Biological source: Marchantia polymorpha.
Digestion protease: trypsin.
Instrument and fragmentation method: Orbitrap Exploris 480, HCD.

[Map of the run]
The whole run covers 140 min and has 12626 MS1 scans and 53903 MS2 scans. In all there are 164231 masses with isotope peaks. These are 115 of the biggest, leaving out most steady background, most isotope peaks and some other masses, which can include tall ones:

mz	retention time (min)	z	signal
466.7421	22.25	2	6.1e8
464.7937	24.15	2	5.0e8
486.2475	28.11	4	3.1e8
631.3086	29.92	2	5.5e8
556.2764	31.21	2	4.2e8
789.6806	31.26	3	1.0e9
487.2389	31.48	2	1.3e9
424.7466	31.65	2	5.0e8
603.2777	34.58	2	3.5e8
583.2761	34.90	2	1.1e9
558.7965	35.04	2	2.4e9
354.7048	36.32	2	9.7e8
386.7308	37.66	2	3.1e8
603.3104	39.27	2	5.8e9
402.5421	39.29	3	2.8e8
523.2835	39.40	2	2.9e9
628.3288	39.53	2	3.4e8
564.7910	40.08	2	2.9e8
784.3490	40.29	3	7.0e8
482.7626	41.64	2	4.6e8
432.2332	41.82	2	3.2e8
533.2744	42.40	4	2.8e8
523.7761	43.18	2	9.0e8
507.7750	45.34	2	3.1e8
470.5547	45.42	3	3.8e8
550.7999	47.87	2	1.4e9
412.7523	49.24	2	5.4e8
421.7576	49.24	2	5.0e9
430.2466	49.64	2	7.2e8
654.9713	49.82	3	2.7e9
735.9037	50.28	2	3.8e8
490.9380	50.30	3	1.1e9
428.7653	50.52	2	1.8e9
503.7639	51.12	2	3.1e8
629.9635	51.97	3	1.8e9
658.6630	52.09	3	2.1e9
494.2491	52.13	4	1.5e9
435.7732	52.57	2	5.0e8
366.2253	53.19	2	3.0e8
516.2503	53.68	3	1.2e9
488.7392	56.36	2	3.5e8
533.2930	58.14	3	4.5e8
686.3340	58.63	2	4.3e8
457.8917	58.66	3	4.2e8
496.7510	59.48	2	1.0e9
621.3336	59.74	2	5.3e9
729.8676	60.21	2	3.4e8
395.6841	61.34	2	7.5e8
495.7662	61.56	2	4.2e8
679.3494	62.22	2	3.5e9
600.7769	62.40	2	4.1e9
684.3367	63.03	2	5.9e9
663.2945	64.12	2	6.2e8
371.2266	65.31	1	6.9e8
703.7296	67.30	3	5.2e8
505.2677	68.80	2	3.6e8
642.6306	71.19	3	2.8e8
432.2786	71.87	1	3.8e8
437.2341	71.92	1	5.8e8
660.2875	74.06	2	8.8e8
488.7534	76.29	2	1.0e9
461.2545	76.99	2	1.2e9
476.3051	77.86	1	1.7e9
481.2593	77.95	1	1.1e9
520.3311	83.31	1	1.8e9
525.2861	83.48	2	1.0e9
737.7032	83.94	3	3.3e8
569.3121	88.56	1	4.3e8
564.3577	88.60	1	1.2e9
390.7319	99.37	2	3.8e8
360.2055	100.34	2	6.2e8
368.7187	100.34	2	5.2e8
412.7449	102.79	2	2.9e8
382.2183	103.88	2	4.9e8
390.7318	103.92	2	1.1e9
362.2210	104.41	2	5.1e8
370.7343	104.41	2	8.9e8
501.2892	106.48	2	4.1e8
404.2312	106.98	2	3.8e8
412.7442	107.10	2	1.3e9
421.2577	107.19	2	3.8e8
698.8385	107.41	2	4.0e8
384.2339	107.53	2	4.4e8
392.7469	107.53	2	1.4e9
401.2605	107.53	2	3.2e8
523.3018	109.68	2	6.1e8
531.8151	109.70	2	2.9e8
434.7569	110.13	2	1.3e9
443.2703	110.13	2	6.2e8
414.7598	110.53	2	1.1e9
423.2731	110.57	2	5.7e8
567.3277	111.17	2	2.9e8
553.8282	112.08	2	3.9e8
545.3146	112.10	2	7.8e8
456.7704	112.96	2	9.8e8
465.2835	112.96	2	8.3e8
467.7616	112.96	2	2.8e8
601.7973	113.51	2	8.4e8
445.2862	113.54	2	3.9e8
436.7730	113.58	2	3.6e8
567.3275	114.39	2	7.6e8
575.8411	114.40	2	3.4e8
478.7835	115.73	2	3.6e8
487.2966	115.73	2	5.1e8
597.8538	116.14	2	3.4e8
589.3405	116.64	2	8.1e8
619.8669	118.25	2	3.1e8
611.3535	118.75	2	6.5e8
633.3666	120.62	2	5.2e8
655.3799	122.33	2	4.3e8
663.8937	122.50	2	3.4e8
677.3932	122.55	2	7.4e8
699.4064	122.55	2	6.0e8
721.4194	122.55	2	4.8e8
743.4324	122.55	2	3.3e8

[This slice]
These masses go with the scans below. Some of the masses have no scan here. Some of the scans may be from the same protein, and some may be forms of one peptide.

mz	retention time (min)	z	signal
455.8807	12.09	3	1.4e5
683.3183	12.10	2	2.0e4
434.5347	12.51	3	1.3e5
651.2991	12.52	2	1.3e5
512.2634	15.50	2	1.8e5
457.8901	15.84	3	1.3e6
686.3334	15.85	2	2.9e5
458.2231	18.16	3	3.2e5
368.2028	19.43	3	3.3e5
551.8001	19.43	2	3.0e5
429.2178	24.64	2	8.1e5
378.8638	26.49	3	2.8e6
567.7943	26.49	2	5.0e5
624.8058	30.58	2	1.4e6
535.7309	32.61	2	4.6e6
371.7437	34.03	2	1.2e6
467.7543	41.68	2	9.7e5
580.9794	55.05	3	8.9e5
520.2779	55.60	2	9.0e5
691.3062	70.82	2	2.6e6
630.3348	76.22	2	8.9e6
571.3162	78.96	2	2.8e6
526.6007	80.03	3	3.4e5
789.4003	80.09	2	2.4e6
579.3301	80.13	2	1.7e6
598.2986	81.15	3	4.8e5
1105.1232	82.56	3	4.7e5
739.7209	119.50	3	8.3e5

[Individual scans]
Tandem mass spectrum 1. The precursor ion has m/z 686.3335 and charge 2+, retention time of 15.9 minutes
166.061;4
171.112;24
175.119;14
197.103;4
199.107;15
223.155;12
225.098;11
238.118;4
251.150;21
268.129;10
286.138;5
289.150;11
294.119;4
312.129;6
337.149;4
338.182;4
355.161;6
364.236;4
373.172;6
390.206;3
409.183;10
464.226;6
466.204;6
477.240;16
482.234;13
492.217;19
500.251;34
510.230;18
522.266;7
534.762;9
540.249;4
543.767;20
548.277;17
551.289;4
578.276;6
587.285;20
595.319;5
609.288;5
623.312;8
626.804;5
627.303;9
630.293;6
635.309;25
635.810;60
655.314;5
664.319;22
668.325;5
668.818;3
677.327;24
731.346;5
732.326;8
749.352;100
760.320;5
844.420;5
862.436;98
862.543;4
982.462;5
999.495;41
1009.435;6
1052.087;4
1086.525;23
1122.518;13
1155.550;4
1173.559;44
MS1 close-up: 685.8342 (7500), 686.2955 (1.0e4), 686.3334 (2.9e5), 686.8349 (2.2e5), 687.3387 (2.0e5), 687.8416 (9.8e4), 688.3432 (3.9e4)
Assignment: TPSSHINSASSQR
Certainty: 99%
From: HP domain-containing protein (Mp_1g24640, A0AAF6ATW4)
Peak annotations: 749.35 (y7), 862.44 (y8), 635.81 (y12²⁺), 1173.56 (y11), 999.50 (y9), 500.25 (y9²⁺), 635.31 (y6), 171.11 (a2), 677.33 (precursor-H2O²⁺), 1086.53 (y10), 251.15 (HI internal), 543.77 (y10²⁺), 587.29 (y11²⁺), 492.22 (b5-H2O), 510.23 (b5), 548.28 (y5), 477.24 (y4), 199.11 (b2), 175.12 (y1), 482.23 (a5), 223.16 (HI-CO internal), 225.10 (SH internal), 268.13 (b3-H2O), 409.18 (PSSH internal), 534.76 (y10-H2O²⁺), 623.31 (b6), 732.33 (y7-NH3), 522.27 (PSSHI internal), 578.28 (y11-H2O²⁺), 373.17 (b4), 312.13 (SSH internal), 355.16 (b4-H2O), 626.80 (y12-H2O²⁺), 595.32 (a6), 731.35 (y7-H2O), 286.14 (b3), 982.46 (b10), 844.42 (y8-H2O), 1155.55 (y11-H2O), 294.12 (SSH-H2O internal), 338.18 (SHI internal), 197.10 (SH-CO internal), 390.21 (y3)

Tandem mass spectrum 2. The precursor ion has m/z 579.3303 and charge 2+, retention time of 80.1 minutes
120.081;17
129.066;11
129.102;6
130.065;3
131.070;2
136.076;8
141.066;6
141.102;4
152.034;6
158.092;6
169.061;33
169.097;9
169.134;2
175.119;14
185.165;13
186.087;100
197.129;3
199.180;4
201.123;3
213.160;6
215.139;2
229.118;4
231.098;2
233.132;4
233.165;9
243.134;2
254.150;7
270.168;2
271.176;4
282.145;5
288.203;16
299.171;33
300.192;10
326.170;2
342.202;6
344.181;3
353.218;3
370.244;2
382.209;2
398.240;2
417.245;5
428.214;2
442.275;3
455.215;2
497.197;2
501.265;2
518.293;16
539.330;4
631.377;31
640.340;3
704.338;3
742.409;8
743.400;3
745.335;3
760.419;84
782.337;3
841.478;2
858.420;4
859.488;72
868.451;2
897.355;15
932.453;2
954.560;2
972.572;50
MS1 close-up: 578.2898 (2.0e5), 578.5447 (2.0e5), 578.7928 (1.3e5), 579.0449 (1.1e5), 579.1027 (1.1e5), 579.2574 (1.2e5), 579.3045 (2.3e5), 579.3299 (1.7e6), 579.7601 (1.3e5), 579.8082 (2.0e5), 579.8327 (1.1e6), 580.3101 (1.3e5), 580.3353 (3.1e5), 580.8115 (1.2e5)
Assignment: GQLVELTELR
Certainty: 99%
From: Protein kinase domain-containing protein (AXG93_3857s1210, A0A176W4E0)
Peak annotations: 186.09 (b2), 760.42 (y6), 859.49 (y7), 972.57 (y8), 169.06 (b2-NH3), 299.17 (b3), 631.38 (y5), 288.20 (y2), 518.29 (y4), 175.12 (y1), 185.17 (LV-CO internal), 742.41 (y6-H2O), 158.09 (a2), 213.16 (LV internal), 342.20 (LVE internal), 282.15 (b3-NH3), 417.25 (y3), 271.18 (a3), 229.12 (VE internal), 201.12 (VE-CO internal), 344.18 (ELT internal), 743.40 (y6-NH3), 197.13 (LT-H2O internal), 326.17 (ELT-H2O internal), 215.14 (LT internal), 370.24 (a4), 398.24 (b4), 501.27 (y4-NH3), 231.10 (TE internal), 243.13 (EL internal), 954.56 (y8-H2O), 841.48 (y7-H2O)

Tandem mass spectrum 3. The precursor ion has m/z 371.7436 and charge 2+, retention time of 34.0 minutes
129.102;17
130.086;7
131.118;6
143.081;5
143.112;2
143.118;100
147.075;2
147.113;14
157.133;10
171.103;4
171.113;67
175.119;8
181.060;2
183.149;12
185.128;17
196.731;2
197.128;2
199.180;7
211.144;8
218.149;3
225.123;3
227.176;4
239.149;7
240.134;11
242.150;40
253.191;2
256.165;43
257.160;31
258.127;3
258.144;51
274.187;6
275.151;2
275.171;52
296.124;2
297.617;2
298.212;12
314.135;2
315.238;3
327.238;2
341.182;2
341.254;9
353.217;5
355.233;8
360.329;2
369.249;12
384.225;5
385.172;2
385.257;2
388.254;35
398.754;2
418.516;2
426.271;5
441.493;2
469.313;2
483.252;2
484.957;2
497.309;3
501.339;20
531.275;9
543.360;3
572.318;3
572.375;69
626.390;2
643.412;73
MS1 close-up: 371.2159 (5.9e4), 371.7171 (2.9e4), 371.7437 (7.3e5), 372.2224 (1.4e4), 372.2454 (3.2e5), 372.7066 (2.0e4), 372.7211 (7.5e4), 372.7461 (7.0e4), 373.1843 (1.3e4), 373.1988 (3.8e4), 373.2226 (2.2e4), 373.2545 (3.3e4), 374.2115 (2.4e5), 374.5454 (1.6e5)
Assignment: VAALLKQ
Certainty: 99%
From: HP domain-containing protein (Mp_1g24640, A0AAF6ATW4)
Peak annotations: 143.12 (a2), 643.41 (y6), 572.38 (y5), 171.11 (b2), 275.17 (y2), 258.14 (y2-NH3), 256.17 (AAL internal), 242.15 (b3), 388.25 (y3), 257.16 (y2-H2O), 501.34 (y4), 185.13 (AL internal), 369.25 (AALL internal), 298.21 (ALL internal), 157.13 (AL-CO internal), 355.23 (b4), 199.18 (LL-CO internal), 143.08 (AA internal), 227.18 (LL internal), 626.39 (y6-NH3), 147.08 (y1), 327.24 (a4)

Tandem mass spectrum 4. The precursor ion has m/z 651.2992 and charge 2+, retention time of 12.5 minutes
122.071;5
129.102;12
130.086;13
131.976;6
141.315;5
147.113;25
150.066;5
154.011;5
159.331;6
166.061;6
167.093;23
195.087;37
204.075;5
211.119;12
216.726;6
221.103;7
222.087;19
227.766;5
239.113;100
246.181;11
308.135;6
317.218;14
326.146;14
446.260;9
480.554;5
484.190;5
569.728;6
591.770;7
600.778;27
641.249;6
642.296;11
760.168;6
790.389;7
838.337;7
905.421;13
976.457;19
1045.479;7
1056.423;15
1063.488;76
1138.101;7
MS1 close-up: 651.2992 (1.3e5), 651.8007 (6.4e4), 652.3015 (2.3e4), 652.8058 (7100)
Assignment: THSADEQSEAVK
Certainty: 99%
From: HP domain-containing protein (Mp_1g24640, A0AAF6ATW4)
Peak annotations: 239.11 (b2), 1063.49 (y10), 600.78 (y11²⁺), 147.11 (y1), 976.46 (y9), 1056.42 (b10), 317.22 (y3), 326.15 (b3), 905.42 (y8), 130.09 (y1-NH3), 129.10 (y1-H2O), 211.12 (a2), 642.30 (precursor-H2O²⁺), 246.18 (y2), 446.26 (y4), 591.77 (y11-H2O²⁺), 790.39 (y7), 838.34 (b8-H2O), 221.10 (b2-H2O), 1045.48 (y10-H2O), 308.14 (b3-H2O), 641.25 (b6), 484.19 (b9-H2O²⁺)

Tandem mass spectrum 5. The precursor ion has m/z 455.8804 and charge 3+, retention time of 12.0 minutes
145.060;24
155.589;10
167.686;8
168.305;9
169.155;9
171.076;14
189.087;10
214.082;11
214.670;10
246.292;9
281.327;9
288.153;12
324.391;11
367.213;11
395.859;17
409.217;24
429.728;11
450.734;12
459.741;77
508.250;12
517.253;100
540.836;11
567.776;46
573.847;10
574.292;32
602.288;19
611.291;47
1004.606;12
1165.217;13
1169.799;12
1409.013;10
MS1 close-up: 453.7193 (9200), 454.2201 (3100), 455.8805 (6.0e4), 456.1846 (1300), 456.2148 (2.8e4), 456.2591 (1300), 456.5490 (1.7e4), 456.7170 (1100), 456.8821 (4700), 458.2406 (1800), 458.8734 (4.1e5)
Assignment: GSSTDTSRPSTGGR
Certainty: 90%
From: Rab-GAP TBC domain-containing protein (Mp_7g15660, A0AAF6C018)
Peak annotations: 517.25 (y10²⁺), 459.74 (y9²⁺), 611.29 (y12²⁺), 567.78 (y11²⁺), 574.29 (y6), 409.22 (y8²⁺), 145.06 (b2), 602.29 (y12-H2O²⁺), 171.08 (ST-H2O internal), 508.25 (y10-H2O²⁺), 450.73 (y9-H2O²⁺), 214.08 (b3-H2O), 189.09 (ST internal)

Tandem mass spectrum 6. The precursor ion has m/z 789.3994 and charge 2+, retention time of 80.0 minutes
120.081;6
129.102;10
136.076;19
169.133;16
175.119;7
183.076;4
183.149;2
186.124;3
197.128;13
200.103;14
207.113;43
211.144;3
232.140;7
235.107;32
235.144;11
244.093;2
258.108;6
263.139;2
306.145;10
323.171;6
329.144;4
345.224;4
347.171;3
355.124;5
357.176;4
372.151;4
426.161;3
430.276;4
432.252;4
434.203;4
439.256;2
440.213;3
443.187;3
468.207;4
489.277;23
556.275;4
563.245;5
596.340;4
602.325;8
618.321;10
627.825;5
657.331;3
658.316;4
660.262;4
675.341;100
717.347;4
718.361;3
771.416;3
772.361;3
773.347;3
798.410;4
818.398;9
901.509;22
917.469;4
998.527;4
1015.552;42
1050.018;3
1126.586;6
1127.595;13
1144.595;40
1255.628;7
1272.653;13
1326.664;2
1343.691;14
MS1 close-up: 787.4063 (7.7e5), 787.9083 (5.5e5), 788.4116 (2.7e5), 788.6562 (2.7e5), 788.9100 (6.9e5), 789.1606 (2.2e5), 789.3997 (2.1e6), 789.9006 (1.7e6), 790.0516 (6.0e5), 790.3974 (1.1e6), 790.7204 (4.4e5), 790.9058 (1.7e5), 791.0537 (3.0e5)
Assignment: SFAQENLIGEGSLGR
Certainty: 99%
From: Protein kinase domain-containing protein (AXG93_3857s1210, A0A176W4E0)
Peak annotations: 675.34 (y7), 207.11 (a2), 1015.55 (y10), 1144.60 (y11), 235.11 (b2), 489.28 (y5), 901.51 (y9), 1343.69 (y13), 200.10 (AQ internal), 1272.65 (y12), 306.15 (b3), 618.32 (y6), 175.12 (y1), 232.14 (y2), 1255.63 (y12-NH3), 120.08 (immonium F), 258.11 (QE internal), 1126.59 (y11-H2O), 627.83 (y12-H2O²⁺), 563.25 (b5), 658.32 (y7-NH3), 660.26 (b6-NH3), 329.14 (AQE internal), 372.15 (QEN internal), 345.22 (y3), 434.20 (b4), 357.18 (ENL internal), 998.53 (y10-NH3), 432.25 (y4), 773.35 (b7-NH3), 657.33 (y7-H2O), 772.36 (b7-H2O), 443.19 (AQEN internal), 347.17 (FAQ internal), 244.09 (EN internal), 1326.66 (y13-NH3)

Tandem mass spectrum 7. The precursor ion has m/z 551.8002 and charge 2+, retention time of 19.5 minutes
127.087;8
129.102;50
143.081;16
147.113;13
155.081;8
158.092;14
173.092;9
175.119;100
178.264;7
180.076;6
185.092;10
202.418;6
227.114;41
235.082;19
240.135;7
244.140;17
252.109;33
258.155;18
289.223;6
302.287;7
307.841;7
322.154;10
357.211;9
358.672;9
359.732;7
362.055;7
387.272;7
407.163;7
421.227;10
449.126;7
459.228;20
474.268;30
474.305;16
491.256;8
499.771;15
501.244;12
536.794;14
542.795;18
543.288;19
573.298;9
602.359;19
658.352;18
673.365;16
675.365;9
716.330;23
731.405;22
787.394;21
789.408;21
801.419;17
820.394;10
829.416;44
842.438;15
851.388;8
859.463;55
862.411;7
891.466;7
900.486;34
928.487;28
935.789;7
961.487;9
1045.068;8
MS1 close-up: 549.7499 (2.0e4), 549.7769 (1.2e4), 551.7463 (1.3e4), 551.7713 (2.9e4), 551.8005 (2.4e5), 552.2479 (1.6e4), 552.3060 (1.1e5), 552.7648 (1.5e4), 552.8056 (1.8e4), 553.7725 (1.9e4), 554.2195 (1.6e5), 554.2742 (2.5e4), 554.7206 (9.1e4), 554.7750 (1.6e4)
Assignment: SRQEQSLVR
Certainty: 99%
From: Protein kinase domain-containing protein (AXG93_3857s1210, A0A176W4E0)
Peak annotations: 175.12 (y1), 859.46 (y7), 829.42 (b7), 227.11 (b2-NH3), 900.49 (a8), 928.49 (b8), 716.33 (b6), 731.41 (y6), 602.36 (y5), 543.29 (precursor-NH3²⁺), 542.80 (precursor-H2O²⁺), 801.42 (a7), 244.14 (b2), 474.31 (y4), 499.77 (y8-NH3²⁺), 842.44 (y7-NH3), 158.09 (y1-NH3), 501.24 (b4), 421.23 (y7-H2O²⁺), 358.67 (b6²⁺), 387.27 (y3)

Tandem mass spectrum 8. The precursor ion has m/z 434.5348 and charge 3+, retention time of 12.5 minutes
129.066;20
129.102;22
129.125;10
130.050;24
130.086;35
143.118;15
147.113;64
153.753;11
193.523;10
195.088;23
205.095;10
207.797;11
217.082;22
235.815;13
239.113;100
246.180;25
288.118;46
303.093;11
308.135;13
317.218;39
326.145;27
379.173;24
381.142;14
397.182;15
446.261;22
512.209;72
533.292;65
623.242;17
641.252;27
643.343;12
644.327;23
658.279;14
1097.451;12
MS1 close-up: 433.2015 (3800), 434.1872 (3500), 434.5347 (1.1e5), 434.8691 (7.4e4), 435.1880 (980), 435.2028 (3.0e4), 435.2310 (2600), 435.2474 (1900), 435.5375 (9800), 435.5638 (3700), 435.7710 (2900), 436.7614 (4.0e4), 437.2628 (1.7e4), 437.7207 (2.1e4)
Same neutral mass as scan 4, in a different charge state and at about the same time. The peaks in common include that scan's b2, b3, b6, y1, y2, y3 and y4.
Assignment: THSADEQSEAVK
Certainty: 99%
From: HP domain-containing protein (Mp_1g24640, A0AAF6ATW4)
Peak annotations: 239.11 (b2), 512.21 (b5), 533.29 (y5), 147.11 (y1), 288.12 (SEA internal), 317.22 (y3), 130.09 (y1-NH3), 326.15 (b3), 641.25 (b6), 246.18 (y2), 379.17 (b4-H2O), 644.33 (y6-NH3), 129.10 (y1-H2O), 446.26 (y4), 217.08 (SE internal), 623.24 (b6-H2O), 397.18 (b4), 308.14 (b3-H2O), 643.34 (y6-H2O)

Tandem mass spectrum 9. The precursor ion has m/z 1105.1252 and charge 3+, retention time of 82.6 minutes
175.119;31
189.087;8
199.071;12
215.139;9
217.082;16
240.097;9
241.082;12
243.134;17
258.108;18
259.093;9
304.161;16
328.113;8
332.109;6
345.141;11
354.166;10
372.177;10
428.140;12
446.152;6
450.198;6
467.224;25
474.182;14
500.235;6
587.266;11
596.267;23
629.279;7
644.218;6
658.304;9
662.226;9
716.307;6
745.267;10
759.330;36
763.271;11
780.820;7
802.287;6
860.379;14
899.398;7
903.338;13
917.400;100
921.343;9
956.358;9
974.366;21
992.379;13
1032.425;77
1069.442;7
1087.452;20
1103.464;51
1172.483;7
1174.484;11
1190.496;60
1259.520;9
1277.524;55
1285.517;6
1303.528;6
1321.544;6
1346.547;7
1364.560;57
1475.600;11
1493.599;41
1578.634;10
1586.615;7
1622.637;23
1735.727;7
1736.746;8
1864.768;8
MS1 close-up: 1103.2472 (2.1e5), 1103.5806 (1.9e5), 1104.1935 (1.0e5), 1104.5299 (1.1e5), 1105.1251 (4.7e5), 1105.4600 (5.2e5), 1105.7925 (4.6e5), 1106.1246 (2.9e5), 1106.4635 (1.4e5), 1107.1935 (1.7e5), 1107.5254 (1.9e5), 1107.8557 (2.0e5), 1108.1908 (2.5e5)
Assignment: SEDGGSETGTALSEQELEESSSADGTYEYER
Certainty: 99%
From: HP domain-containing protein (Mp_1g24640, A0AAF6ATW4)
Peak annotations: 917.40 (y7), 1032.43 (y8), 1190.50 (y10), 1364.56 (y12), 1277.52 (y11), 1103.46 (y9), 1493.60 (y13), 759.33 (y5), 175.12 (y1), 467.22 (y3), 596.27 (y4), 1622.64 (y14), 974.37 (b11-H2O), 1087.45 (b12-H2O), 258.11 (EQ internal), 243.13 (EL internal), 217.08 (b2), 304.16 (y2), 860.38 (y6), 474.18 (SEQE internal), 992.38 (b11), 903.34 (b10-H2O), 428.14 (b5-H2O), 199.07 (b2-H2O), 241.08 (EE-H2O internal), 1475.60 (y13-H2O), 1174.48 (b13-H2O), 763.27 (b8), 345.14 (SEQ internal), 745.27 (b8-H2O), 1578.63 (b16), 372.18 (ELE internal), 354.17 (ELE-H2O internal), 662.23 (b7), 1259.52 (y11-H2O), 259.09 (EE internal), 240.10 (EQ-H2O internal), 921.34 (b10), 215.14 (EL-CO internal), 1736.75 (y15 M+1), 1864.77 (y16), 189.09 (a2), 1346.55 (y12-H2O), 1172.48 (y10-H2O), 1735.73 (y15), 500.24 (EQEL internal), 1321.54 (b14), 644.22 (b7-H2O), 802.29 (b9-H2O), 332.11 (b3), 446.15 (b5), 1303.53 (b14-H2O), 450.20 (y3-NH3)

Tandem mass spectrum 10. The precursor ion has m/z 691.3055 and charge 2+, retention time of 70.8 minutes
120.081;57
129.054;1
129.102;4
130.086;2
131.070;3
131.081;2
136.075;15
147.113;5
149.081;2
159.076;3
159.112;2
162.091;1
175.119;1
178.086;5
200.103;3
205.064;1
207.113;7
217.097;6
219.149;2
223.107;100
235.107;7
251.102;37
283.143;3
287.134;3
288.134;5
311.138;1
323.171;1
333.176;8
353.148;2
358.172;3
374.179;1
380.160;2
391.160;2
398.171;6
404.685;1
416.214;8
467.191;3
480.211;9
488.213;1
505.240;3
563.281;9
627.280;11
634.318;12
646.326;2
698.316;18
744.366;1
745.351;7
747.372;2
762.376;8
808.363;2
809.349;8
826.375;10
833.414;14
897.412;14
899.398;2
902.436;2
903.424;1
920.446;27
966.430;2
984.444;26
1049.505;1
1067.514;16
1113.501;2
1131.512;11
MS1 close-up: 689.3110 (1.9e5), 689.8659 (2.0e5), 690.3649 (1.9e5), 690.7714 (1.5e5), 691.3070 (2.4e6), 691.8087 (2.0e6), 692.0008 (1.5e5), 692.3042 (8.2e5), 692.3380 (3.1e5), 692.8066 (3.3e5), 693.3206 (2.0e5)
Assignment: SYFSAQAFM(+15.99)GEK
Certainty: 99%
From: Protein kinase domain-containing protein (AXG93_3857s1210, A0A176W4E0)
Peak annotations: 223.11 (a2), 120.08 (immonium F), 251.10 (b2), 920.45 (y9-CH4SO), 984.44 (y9), 698.32 (y6), 1067.51 (y10-CH4SO), 136.08 (immonium Y), 897.41 (y8), 833.41 (y8-CH4SO), 634.32 (y6-CH4SO), 627.28 (y5), 1131.51 (y10), 826.38 (y7), 563.28 (y5-CH4SO), 480.21 (y4), 333.18 (y3), 416.21 (y4-CH4SO), 809.35 (y7-NH3), 762.38 (y7-CH4SO), 235.11 (FS internal), 207.11 (FS-CO internal), 217.10 (FS-H2O internal), 398.17 (b3), 147.11 (y1), 129.10 (y1-H2O), 200.10 (AQ internal), 283.14 (YF-CO internal), 467.19 (b4-H2O), 358.17 (SAQA internal), 287.13 (SAQ internal), 159.08 (SA internal), 130.09 (y1-NH3), 966.43 (y9-H2O), 380.16 (b3-H2O), 808.36 (y7-H2O), 131.08 (SA-CO internal), 1113.50 (y10-H2O), 311.14 (YF internal), 404.69 (y7-H2O²⁺), 205.06 (M(+15.99)G internal)

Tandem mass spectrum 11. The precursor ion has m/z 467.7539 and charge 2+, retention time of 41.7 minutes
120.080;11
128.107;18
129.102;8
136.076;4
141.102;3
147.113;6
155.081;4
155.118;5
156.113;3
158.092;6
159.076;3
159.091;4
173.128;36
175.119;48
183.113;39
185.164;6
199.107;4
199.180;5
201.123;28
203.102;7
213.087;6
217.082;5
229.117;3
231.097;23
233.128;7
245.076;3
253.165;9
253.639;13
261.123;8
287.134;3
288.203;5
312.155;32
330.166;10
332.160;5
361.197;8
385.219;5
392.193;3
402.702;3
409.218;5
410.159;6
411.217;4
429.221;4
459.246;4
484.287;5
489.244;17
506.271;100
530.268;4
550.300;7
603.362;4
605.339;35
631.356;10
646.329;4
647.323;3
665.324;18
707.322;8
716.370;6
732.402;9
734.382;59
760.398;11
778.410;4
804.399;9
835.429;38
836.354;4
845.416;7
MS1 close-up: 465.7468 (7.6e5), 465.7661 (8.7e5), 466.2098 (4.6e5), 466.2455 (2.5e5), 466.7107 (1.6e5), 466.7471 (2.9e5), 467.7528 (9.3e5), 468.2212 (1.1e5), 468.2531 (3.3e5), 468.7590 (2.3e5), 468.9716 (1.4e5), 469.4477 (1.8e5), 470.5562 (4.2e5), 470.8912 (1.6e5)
Assignment: VTEVPYAR
Certainty: 99%
From: HP domain-containing protein (Mp_1g24640, A0AAF6ATW4)
Peak annotations: 506.27 (y4), 734.38 (y6), 175.12 (y1), 183.11 (b2-H2O), 835.43 (y7), 173.13 (a2), 605.34 (y5), 312.16 (b3-H2O), 201.12 (b2), 231.10 (TE internal), 489.24 (y4-NH3), 253.64 (y4²⁺), 330.17 (b3), 261.12 (PY internal), 233.13 (PY-CO internal), 203.10 (TE-CO internal), 158.09 (y1-NH3), 213.09 (TE-H2O internal), 716.37 (y6-H2O), 409.22 (y3), 332.16 (PYA internal), 136.08 (immonium Y), 392.19 (y3-NH3), 229.12 (EV internal)

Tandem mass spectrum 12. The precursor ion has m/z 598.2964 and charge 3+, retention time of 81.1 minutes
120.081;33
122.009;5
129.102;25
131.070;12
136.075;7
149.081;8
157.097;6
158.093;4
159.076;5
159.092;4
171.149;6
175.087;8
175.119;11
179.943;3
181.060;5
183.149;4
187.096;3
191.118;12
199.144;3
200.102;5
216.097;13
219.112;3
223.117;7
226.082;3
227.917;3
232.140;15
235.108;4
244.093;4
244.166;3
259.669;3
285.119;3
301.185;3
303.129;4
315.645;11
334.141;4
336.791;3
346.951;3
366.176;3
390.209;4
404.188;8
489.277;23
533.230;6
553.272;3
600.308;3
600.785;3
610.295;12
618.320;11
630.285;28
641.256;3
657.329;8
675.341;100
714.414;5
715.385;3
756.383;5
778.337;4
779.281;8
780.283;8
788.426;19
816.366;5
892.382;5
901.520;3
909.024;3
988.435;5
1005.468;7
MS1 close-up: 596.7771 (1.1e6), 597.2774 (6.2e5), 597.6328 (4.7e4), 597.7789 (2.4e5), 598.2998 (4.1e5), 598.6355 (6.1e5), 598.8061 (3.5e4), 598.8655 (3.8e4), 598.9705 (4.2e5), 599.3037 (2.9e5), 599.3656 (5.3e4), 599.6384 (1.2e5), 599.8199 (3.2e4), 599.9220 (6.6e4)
Against scan 6, the neutral mass is about 215.08 Da heavier. The peaks in common include that scan's y1, y2, y5, y6 and y7. Moved by the same mass: scan 6's b5 to 778.34 (b7 here).
Assignment: TNSFAQENLIGEGSLGR
Certainty: 99%
From: Protein kinase domain-containing protein (AXG93_3857s1210, A0A176W4E0)
Peak annotations: 675.34 (y7), 120.08 (immonium F), 489.28 (y5), 788.43 (y8), 232.14 (y2), 216.10 (b2), 191.12 (FA-CO internal), 175.12 (y1), 618.32 (y6), 657.33 (y7-H2O), 1005.47 (b9), 988.44 (b9-NH3), 892.38 (b8), 200.10 (AQ internal), 235.11 (SF internal), 303.13 (b3), 158.09 (y1-NH3), 778.34 (b7), 244.09 (EN internal), 226.08 (EN-H2O internal), 285.12 (b3-H2O), 219.11 (FA internal), 600.31 (y6-H2O)

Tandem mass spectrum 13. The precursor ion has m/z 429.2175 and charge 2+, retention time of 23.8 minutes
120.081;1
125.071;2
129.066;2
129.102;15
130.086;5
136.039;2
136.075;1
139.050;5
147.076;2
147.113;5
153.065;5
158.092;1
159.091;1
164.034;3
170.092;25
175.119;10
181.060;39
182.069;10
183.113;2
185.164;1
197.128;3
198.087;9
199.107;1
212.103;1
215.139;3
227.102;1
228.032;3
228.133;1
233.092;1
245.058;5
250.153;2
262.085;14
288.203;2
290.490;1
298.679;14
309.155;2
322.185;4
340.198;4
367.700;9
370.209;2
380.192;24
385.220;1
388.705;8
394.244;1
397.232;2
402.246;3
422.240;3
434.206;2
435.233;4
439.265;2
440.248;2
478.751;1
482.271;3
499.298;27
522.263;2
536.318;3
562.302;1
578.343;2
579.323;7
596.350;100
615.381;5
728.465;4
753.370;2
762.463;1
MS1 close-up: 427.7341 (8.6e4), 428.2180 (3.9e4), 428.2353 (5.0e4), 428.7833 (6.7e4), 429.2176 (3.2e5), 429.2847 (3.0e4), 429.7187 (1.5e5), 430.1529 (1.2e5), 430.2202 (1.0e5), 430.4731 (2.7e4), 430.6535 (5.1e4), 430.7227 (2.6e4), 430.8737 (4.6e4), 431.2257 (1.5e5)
Assignment: NM(+15.99)PPNIR
Certainty: 99%
From: Protein kinase domain-containing protein (AXG93_3857s1210, A0A176W4E0)
Peak annotations: 596.35 (y5), 499.30 (y4), 298.68 (y5²⁺), 262.09 (b2), 175.12 (y1), 198.09 (b2-CH4SO), 579.32 (y5-NH3), 245.06 (b2-NH3), 482.27 (y4-NH3), 402.25 (y3), 422.24 (PPNI internal), 288.20 (y2), 250.15 (y4²⁺), 309.16 (PPN internal), 212.10 (PN internal), 385.22 (y3-NH3), 158.09 (y1-NH3), 228.13 (NI internal)

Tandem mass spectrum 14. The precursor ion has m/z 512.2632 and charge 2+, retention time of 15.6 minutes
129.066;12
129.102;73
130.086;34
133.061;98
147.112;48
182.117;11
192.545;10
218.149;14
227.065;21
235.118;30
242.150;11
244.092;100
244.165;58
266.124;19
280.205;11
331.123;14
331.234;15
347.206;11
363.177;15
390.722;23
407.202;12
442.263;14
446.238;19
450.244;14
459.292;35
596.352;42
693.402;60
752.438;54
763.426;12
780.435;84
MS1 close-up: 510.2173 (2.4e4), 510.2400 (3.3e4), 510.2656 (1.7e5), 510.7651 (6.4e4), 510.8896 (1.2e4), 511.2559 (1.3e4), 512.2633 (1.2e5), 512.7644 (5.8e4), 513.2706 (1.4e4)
Assignment: DQSPHQLAK
Certainty: 99%
From: MPBQ/MBSQ family SAM-binding methyltransferase profile domain-containing protein (AXG93_2852s1000, A0A176WL72)
Peak annotations: 244.09 (b2), 780.44 (y7), 129.10 (y1-H2O), 693.40 (y6), 147.11 (y1), 596.35 (y5), 459.29 (y4), 130.09 (y1-NH3), 235.12 (PH internal), 390.72 (y7²⁺), 227.07 (b2-NH3), 446.24 (y8-NH3²⁺), 266.12 (HQ internal), 363.18 (PHQ internal), 331.23 (y3), 442.26 (y4-NH3), 331.12 (b3), 450.24 (HQLA internal), 218.15 (y2), 242.15 (QL internal), 347.21 (y6²⁺)

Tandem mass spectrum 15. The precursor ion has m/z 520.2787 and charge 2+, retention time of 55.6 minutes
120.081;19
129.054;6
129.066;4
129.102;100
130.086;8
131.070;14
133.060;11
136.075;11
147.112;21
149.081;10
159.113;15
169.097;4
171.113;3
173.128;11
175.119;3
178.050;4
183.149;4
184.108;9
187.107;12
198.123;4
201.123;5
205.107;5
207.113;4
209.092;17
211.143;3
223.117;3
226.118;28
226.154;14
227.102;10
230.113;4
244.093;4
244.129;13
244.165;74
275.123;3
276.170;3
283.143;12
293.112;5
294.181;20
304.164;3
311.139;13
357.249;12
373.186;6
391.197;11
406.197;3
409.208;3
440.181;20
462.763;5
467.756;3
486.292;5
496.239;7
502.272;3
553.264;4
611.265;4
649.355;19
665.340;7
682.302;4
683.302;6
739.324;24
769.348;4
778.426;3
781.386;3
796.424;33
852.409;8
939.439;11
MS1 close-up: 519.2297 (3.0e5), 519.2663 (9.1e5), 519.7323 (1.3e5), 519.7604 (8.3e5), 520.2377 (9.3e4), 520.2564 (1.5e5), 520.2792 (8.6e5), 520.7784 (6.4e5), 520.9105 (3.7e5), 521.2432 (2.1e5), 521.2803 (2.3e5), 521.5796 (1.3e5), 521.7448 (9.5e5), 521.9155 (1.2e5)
Assignment: DKFYELPK
Certainty: 90%
From: HP domain-containing protein (Mp_1g24640, A0AAF6ATW4)
Peak annotations: 129.10 (y1-H2O), 244.17 (y2), 796.42 (y6), 226.12 (b2-H2O), 147.11 (y1), 440.18 (FYE internal), 649.36 (y5), 120.08 (immonium F), 226.15 (y2-H2O), 244.13 (b2), 357.25 (y3), 136.08 (immonium Y), 391.20 (b3), 227.10 (b2-NH3), 130.09 (y1-NH3), 373.19 (b3-H2O), 683.30 (b5), 462.76 (y7²⁺), 486.29 (y4), 553.26 (FYEL internal), 406.20 (YEL internal)

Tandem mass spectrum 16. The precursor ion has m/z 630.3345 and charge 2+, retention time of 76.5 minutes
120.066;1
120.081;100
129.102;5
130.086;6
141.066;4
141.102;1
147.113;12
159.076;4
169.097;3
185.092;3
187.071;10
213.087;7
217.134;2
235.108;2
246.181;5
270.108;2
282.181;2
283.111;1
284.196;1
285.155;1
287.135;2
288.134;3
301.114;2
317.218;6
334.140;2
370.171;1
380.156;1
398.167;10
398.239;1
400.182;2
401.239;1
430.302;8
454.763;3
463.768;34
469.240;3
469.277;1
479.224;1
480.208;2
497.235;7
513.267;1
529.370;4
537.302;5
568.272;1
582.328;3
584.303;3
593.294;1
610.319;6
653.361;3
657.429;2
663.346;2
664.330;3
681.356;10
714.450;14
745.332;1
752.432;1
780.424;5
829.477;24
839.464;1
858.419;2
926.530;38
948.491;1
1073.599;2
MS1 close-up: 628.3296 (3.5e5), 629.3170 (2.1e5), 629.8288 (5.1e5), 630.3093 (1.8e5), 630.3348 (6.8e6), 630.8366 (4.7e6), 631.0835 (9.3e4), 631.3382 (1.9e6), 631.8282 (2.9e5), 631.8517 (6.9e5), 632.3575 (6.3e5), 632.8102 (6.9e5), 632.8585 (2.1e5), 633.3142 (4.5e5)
Assignment: ADFPDGQVLAVK
Certainty: 99%
From: Protein kinase domain-containing protein (AXG93_3857s1210, A0A176W4E0)
Peak annotations: 120.08 (immonium F), 926.53 (y9), 463.77 (y9²⁺), 829.48 (y8), 714.45 (y7), 147.11 (y1), 187.07 (b2), 398.17 (PDGQ internal), 430.30 (y4), 497.24 (PDGQV internal), 213.09 (PD internal), 317.22 (y3), 610.32 (PDGQVL internal), 130.09 (y1-NH3), 246.18 (y2), 129.10 (y1-H2O), 537.30 (y10²⁺), 529.37 (y5), 159.08 (a2), 185.09 (PD-CO internal), 454.76 (y9-H2O²⁺), 270.11 (PDG internal), 1073.60 (y10), 400.18 (DGQV internal), 301.11 (DGQ internal), 334.14 (b3), 657.43 (y6), 285.16 (GQV internal), 284.20 (VLA internal), 398.24 (GQVL internal)

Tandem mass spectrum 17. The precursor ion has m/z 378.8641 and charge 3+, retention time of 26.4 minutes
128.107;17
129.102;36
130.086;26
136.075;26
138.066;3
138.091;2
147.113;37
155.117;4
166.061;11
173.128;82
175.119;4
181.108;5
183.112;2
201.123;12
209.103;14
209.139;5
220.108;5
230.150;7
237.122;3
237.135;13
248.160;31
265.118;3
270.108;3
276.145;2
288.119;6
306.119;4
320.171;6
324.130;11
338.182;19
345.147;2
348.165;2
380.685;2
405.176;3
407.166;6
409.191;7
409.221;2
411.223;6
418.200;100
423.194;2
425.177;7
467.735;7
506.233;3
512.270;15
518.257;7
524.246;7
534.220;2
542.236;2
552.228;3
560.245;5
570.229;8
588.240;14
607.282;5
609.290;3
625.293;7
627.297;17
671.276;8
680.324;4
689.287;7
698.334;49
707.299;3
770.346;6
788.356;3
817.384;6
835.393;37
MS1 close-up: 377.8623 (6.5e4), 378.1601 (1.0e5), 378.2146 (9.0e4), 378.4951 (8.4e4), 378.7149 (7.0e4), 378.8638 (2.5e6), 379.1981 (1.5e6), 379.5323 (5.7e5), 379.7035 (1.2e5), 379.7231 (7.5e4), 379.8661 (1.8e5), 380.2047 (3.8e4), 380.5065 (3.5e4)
Assignment: VTVHADTYTK
Certainty: 99%
From: HP domain-containing protein (Mp_1g24640, A0AAF6ATW4)
Peak annotations: 418.20 (y7²⁺), 173.13 (a2), 698.33 (y6), 835.39 (y7), 147.11 (y1), 129.10 (y1-H2O), 248.16 (y2), 130.09 (y1-NH3), 136.08 (immonium Y), 338.18 (TVH internal), 627.30 (y5), 512.27 (y4), 209.10 (HA internal), 237.14 (VH internal), 201.12 (b2), 324.13 (HAD internal), 425.18 (HADT internal), 230.15 (y2-H2O), 467.74 (y8²⁺), 518.26 (y9²⁺), 409.19 (y7-H2O²⁺), 411.22 (y3), 320.17 (TVH-H2O internal), 817.38 (y7-H2O), 288.12 (ADT internal), 181.11 (HA-CO internal), 209.14 (VH-CO internal), 680.32 (y6-H2O), 609.29 (y5-H2O), 237.12 (TY-CO internal), 270.11 (ADT-H2O internal), 265.12 (TY internal), 183.11 (b2-H2O), 409.22 (TVHA internal)

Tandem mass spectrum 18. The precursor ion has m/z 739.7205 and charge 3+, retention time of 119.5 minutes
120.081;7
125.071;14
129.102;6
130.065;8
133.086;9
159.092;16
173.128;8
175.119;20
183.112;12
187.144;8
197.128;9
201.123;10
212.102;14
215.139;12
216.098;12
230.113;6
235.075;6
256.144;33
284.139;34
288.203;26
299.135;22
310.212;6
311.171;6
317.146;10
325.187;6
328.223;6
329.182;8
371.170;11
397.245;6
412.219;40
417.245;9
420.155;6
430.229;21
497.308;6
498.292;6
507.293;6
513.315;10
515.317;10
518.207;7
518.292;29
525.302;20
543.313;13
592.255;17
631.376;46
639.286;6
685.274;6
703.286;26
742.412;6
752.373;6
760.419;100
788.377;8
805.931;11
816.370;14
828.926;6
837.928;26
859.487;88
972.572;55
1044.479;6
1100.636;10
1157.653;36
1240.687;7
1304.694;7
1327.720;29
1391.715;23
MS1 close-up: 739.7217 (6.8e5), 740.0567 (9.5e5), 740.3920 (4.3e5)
Relative to scan 2, the neutral mass is about 1059.49 Da heavier. The peaks in common include scan 2's y1, y2, y3, y4, y5, y6, y7 and y8.
Assignment: LSQTLPWSM(+15.99)GQLVELTELR
Certainty: 99%
From: Protein kinase domain-containing protein (AXG93_3857s1210, A0A176W4E0)
Peak annotations: 760.42 (y6), 859.49 (y7), 972.57 (y8), 631.38 (y5), 412.22 (b4-H2O), 1157.65 (y10), 284.14 (PW internal), 256.14 (PW-CO internal), 1327.72 (y12-CH4SO), 518.29 (y4), 288.20 (y2), 837.93 (y14²⁺), 703.29 (PWSM(+15.99)GQ internal), 1391.72 (y12), 299.14 (SQT-H2O internal), 430.23 (b4), 175.12 (y1), 525.30 (b5-H2O), 159.09 (immonium W), 212.10 (QT-H2O internal), 543.31 (b5), 215.14 (TL internal), 216.10 (SQ internal), 183.11 (b2-H2O), 371.17 (PWS internal), 805.93 (y14-CH4SO²⁺), 515.32 (a5), 1100.64 (y9), 317.15 (SQT internal), 201.12 (b2), 197.13 (TL-H2O internal), 417.25 (y3), 173.13 (a2), 329.18 (b3), 187.14 (TL-CO internal), 1240.69 (y11-CH4SO), 1304.69 (y11), 518.21 (PWSM(+15.99) internal), 311.17 (b3-H2O), 828.93 (y14-H2O²⁺), 230.11 (QT internal), 420.16 (SM(+15.99)GQ internal), 742.41 (y6-H2O), 235.08 (SM(+15.99) internal)

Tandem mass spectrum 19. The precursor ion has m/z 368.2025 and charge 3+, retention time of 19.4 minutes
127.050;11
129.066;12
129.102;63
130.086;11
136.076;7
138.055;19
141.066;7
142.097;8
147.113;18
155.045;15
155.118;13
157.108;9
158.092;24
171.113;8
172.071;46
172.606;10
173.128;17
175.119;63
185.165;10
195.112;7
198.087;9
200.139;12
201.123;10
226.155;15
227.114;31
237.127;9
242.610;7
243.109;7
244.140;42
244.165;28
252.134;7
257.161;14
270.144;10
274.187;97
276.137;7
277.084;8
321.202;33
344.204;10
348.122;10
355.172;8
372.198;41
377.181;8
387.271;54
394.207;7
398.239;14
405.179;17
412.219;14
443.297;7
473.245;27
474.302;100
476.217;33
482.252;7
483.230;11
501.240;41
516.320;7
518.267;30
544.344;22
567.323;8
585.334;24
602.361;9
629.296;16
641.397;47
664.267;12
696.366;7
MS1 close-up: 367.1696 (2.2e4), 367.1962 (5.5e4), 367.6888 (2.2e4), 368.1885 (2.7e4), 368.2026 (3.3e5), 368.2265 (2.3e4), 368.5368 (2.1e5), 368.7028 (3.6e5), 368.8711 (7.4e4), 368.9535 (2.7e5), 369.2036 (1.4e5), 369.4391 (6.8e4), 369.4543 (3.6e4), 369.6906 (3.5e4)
Same neutral mass as scan 7, in a different charge state and at about the same time. Recurring here: that scan's b2, b4, y1, y3, y4 and y5.
Assignment: SRQEQSLVR
Certainty: 99%
From: Protein kinase domain-containing protein (AXG93_3857s1210, A0A176W4E0)
Peak annotations: 474.30 (y4), 274.19 (y2), 175.12 (y1), 387.27 (y3), 244.14 (b2), 501.24 (b4), 372.20 (b3), 227.11 (b2-NH3), 473.25 (a4), 158.09 (y1-NH3), 585.33 (y5-NH3), 173.13 (SL-CO internal), 629.30 (b5), 257.16 (y2-NH3), 483.23 (b4-H2O), 344.20 (a3), 201.12 (SL internal), 157.11 (y1-H2O), 602.36 (y5), 355.17 (b3-NH3), 242.61 (b4-NH3²⁺)
Probably co-isolated: KM(+15.99)EALGNAPTAKPK (4+), giving 147.11 (y1), 244.17 (y2), 276.14 (b2), 405.18 (b3), 443.30 (y4), 476.22 (b4), 544.34 (y5), 641.40 (y6)

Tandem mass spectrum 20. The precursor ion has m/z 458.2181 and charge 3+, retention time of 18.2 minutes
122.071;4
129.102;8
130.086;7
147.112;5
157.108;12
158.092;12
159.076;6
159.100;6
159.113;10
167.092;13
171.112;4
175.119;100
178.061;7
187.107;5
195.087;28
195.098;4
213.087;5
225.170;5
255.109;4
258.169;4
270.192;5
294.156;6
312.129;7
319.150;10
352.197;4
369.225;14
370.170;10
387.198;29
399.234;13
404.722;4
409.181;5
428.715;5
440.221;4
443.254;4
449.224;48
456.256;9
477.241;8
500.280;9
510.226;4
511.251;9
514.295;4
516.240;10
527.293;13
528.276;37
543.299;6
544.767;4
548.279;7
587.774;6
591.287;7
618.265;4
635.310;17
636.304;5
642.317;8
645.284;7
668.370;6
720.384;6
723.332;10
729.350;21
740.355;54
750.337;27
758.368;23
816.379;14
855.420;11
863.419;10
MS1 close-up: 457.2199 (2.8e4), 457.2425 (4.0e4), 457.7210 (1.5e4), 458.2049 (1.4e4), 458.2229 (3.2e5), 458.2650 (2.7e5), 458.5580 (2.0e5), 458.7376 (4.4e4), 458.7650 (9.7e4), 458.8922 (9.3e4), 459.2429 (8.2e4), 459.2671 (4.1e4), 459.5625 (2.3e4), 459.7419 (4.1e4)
Compared with scan 1, this peptide measures about 0.98 Da heavier. The peaks in common include that scan's b5, y1, y4, y5 and y6. Moved by the same mass, divided by the ion's charge: scan 1's y7 to 750.34, y8 to 863.42, y11²⁺ to 587.77, y12²⁺ to 636.30.
Assignment: TPSSHIN(+0.98)SASSQR
Certainty: 99%
From: HP domain-containing protein (Mp_1g24640, A0AAF6ATW4)
Peak annotations: 175.12 (y1), 750.34 (y7), 635.31 (y6), 157.11 (y1-H2O), 158.09 (y1-NH3), 863.42 (y8), 477.24 (y4), 548.28 (y5), 312.13 (SSH internal), 587.77 (y11²⁺), 409.18 (PSSH internal), 636.30 (y12²⁺), 510.23 (b5), 171.11 (a2)

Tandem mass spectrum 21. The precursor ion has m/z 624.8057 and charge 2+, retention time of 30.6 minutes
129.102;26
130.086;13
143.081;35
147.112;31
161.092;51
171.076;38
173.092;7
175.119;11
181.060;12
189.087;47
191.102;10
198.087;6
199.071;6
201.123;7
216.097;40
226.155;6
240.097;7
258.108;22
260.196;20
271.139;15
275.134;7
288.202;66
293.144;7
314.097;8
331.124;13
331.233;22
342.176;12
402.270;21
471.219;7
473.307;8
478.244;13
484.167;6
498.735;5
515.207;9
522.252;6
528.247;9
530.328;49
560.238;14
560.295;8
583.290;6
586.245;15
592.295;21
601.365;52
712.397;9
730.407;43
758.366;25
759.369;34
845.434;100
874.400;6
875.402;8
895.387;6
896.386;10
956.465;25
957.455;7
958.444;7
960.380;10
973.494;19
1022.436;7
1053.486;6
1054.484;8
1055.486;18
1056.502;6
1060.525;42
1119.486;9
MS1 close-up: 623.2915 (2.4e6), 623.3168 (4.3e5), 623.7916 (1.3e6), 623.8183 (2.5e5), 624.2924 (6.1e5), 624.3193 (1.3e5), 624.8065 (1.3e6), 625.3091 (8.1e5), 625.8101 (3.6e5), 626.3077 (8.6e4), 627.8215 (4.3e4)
Assignment: STSQDEAGAAAIK
Certainty: 99%
From: HP domain-containing protein (Mp_1g24640, A0AAF6ATW4)
Peak annotations: 845.43 (y9), 601.37 (y7), 161.09 (a2), 530.33 (y6), 189.09 (b2), 730.41 (y8), 1060.53 (y11), 216.10 (SQ internal), 171.08 (b2-H2O), 143.08 (AA internal), 147.11 (y1), 129.10 (y1-H2O), 956.47 (y10-NH3), 331.23 (y3), 258.11 (b3-H2O), 402.27 (y4), 260.20 (y2), 973.49 (y10), 271.14 (AGAA internal), 331.12 (SQD internal), 478.24 (y10-H2O²⁺), 130.09 (y1-NH3), 712.40 (y8-H2O), 473.31 (y5), 198.09 (SQ-H2O internal), 522.25 (y11-NH3²⁺)

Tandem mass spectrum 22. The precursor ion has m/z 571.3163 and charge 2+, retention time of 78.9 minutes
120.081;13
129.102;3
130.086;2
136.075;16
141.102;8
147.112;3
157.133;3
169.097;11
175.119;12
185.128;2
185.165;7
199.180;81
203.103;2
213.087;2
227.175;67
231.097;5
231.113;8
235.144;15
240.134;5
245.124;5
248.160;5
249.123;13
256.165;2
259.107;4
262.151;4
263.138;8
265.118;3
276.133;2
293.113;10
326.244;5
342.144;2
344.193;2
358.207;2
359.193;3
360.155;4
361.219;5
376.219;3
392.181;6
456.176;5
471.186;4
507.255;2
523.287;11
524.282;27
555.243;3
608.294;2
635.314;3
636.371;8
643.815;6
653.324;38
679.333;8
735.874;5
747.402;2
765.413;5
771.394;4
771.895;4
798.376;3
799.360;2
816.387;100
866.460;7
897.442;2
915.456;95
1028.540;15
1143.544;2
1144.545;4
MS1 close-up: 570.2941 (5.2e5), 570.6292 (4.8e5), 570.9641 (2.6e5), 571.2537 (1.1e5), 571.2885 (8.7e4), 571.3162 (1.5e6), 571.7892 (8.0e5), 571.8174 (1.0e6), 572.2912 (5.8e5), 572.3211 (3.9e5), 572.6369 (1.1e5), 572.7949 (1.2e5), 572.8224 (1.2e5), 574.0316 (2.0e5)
Assignment: LLVYEYVSR
Certainty: 99%
From: Protein kinase domain-containing protein (AXG93_3857s1210, A0A176W4E0)
Peak annotations: 816.39 (y6), 915.46 (y7), 199.18 (a2), 227.18 (b2), 653.32 (y5), 524.28 (y4), 136.08 (immonium Y), 1028.54 (y8), 235.14 (VY-CO internal), 175.12 (y1), 293.11 (YE internal), 263.14 (VY internal), 392.18 (VYE internal), 361.22 (y3), 456.18 (YEY internal), 245.12 (y2-NH3), 326.24 (b3), 262.15 (y2), 635.31 (y5-H2O), 265.12 (YE-CO internal), 555.24 (VYEY internal), 798.38 (y6-H2O), 344.19 (y3-NH3), 897.44 (y7-H2O), 507.26 (y4-NH3), 799.36 (y6-NH3)
Probably co-isolated: EFTEIFQTK (2+), giving 147.11 (y1), 248.16 (y2), 376.22 (y3), 523.29 (y4), 636.37 (y5), 765.41 (y6), 866.46 (y7)

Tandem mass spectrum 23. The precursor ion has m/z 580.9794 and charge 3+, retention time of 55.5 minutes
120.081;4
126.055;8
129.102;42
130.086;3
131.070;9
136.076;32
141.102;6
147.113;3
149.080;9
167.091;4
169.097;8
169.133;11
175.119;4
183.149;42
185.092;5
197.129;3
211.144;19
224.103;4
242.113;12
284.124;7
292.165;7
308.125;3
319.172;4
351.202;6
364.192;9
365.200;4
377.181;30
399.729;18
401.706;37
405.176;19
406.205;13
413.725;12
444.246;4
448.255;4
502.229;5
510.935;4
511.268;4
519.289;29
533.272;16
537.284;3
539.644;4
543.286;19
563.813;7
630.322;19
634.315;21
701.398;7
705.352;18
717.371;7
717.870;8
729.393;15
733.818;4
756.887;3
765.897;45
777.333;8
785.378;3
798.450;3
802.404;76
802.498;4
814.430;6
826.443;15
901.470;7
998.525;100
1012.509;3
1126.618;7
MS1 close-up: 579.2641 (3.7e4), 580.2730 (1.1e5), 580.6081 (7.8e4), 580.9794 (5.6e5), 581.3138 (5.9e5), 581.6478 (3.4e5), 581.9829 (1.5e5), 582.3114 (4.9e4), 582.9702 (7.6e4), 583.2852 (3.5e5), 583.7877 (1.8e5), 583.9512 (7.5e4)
Assignment: LPPSGYKPVPADISSGR
Certainty: 99%
From: Protein kinase domain-containing protein (AXG93_3857s1210, A0A176W4E0)
Peak annotations: 998.53 (y10), 802.40 (y8), 765.90 (y15²⁺), 183.15 (a2), 401.71 (y8²⁺), 136.08 (immonium Y), 519.29 (y5), 634.32 (y6), 211.14 (b2), 630.32 (PPSGYK internal), 405.18 (PSGY internal), 543.29 (y16³⁺), 705.35 (y7), 533.27 (PSGYK internal), 406.21 (y4), 242.11 (PSG internal), 169.13 (PV-CO internal), 717.87 (y14²⁺ M+1), 169.10 (PA internal), 292.17 (YK internal), 284.12 (PAD internal), 901.47 (y9), 717.37 (y14²⁺), 1126.62 (y11), 563.81 (y11²⁺), 141.10 (PA-CO internal), 814.43 (y16²⁺), 185.09 (PS internal), 502.23 (PPSGY internal), 224.10 (PSG-H2O internal), 511.27 (y15³⁺ M+1), 319.17 (y3), 510.94 (y15³⁺), 175.12 (y1), 308.13 (SGY internal), 785.38 (y8-NH3), 756.89 (y15-H2O²⁺), 197.13 (PV internal)

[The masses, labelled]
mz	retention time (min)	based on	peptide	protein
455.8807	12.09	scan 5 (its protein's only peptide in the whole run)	GSSTDTSRPSTGGR	Rab-GAP TBC domain-containing protein (A0AAF6C018) (rests on one peptide)
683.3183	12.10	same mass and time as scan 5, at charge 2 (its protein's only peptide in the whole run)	GSSTDTSRPSTGGR	Rab-GAP TBC domain-containing protein (A0AAF6C018) (rests on one peptide)
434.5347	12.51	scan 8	THSADEQSEAVK	HP domain-containing protein (A0AAF6ATW4)
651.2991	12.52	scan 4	THSADEQSEAVK	HP domain-containing protein (A0AAF6ATW4)
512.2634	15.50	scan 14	DQSPHQLAK	MPBQ/MBSQ family SAM-binding methyltransferase profile domain-containing protein (A0A176WL72)
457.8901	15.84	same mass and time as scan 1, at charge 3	TPSSHINSASSQR	HP domain-containing protein (A0AAF6ATW4)
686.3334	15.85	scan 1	TPSSHINSASSQR	HP domain-containing protein (A0AAF6ATW4)
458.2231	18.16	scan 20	TPSSHIN(+0.98)SASSQR	HP domain-containing protein (A0AAF6ATW4)
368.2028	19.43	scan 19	SRQEQSLVR	Protein kinase domain-containing protein (A0A176W4E0)
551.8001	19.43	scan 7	SRQEQSLVR	Protein kinase domain-containing protein (A0A176W4E0)
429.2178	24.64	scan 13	NM(+15.99)PPNIR	Protein kinase domain-containing protein (A0A176W4E0)
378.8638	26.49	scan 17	VTVHADTYTK	HP domain-containing protein (A0AAF6ATW4)
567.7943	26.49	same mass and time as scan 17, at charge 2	VTVHADTYTK	HP domain-containing protein (A0AAF6ATW4)
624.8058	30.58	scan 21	STSQDEAGAAAIK	HP domain-containing protein (A0AAF6ATW4)
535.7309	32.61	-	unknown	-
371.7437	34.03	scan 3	VAALLKQ	HP domain-containing protein (A0AAF6ATW4)
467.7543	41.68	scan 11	VTEVPYAR	HP domain-containing protein (A0AAF6ATW4)
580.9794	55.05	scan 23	LPPSGYKPVPADISSGR	Protein kinase domain-containing protein (A0A176W4E0)
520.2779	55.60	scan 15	DKFYELPK	HP domain-containing protein (A0AAF6ATW4)
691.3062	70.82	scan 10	SYFSAQAFM(+15.99)GEK	Protein kinase domain-containing protein (A0A176W4E0)
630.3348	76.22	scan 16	ADFPDGQVLAVK	Protein kinase domain-containing protein (A0A176W4E0)
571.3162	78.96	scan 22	LLVYEYVSR	Protein kinase domain-containing protein (A0A176W4E0)
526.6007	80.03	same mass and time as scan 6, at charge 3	SFAQENLIGEGSLGR	Protein kinase domain-containing protein (A0A176W4E0)
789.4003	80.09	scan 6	SFAQENLIGEGSLGR	Protein kinase domain-containing protein (A0A176W4E0)
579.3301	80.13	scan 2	GQLVELTELR	Protein kinase domain-containing protein (A0A176W4E0)
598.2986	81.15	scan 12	TNSFAQENLIGEGSLGR	Protein kinase domain-containing protein (A0A176W4E0)
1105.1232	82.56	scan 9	SEDGGSETGTALSEQELEESSSADGTYEYER	HP domain-containing protein (A0AAF6ATW4)
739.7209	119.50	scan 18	LSQTLPWSM(+15.99)GQLVELTELR	Protein kinase domain-containing protein (A0A176W4E0)

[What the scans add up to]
- Scans 1, 3, 4, 8, 9, 11, 15, 17, 20 and 21: 8 peptides of HP domain-containing protein (Mp_1g24640, A0AAF6ATW4). These scans cover residues 72-84, 152-159, 387-393, 472-483, 737-746, 800-812, 849-879 and 914-921 of its 934 residues.
- Scans 2, 6, 7, 10, 12, 13, 16, 18, 19, 22 and 23: 10 peptides of Protein kinase domain-containing protein (AXG93_3857s1210, A0A176W4E0). These scans cover residues 581-587, 596-614, 796-807, 825-841, 866-882, 886-897, 941-949 and 1079-1087 of its 1180 residues.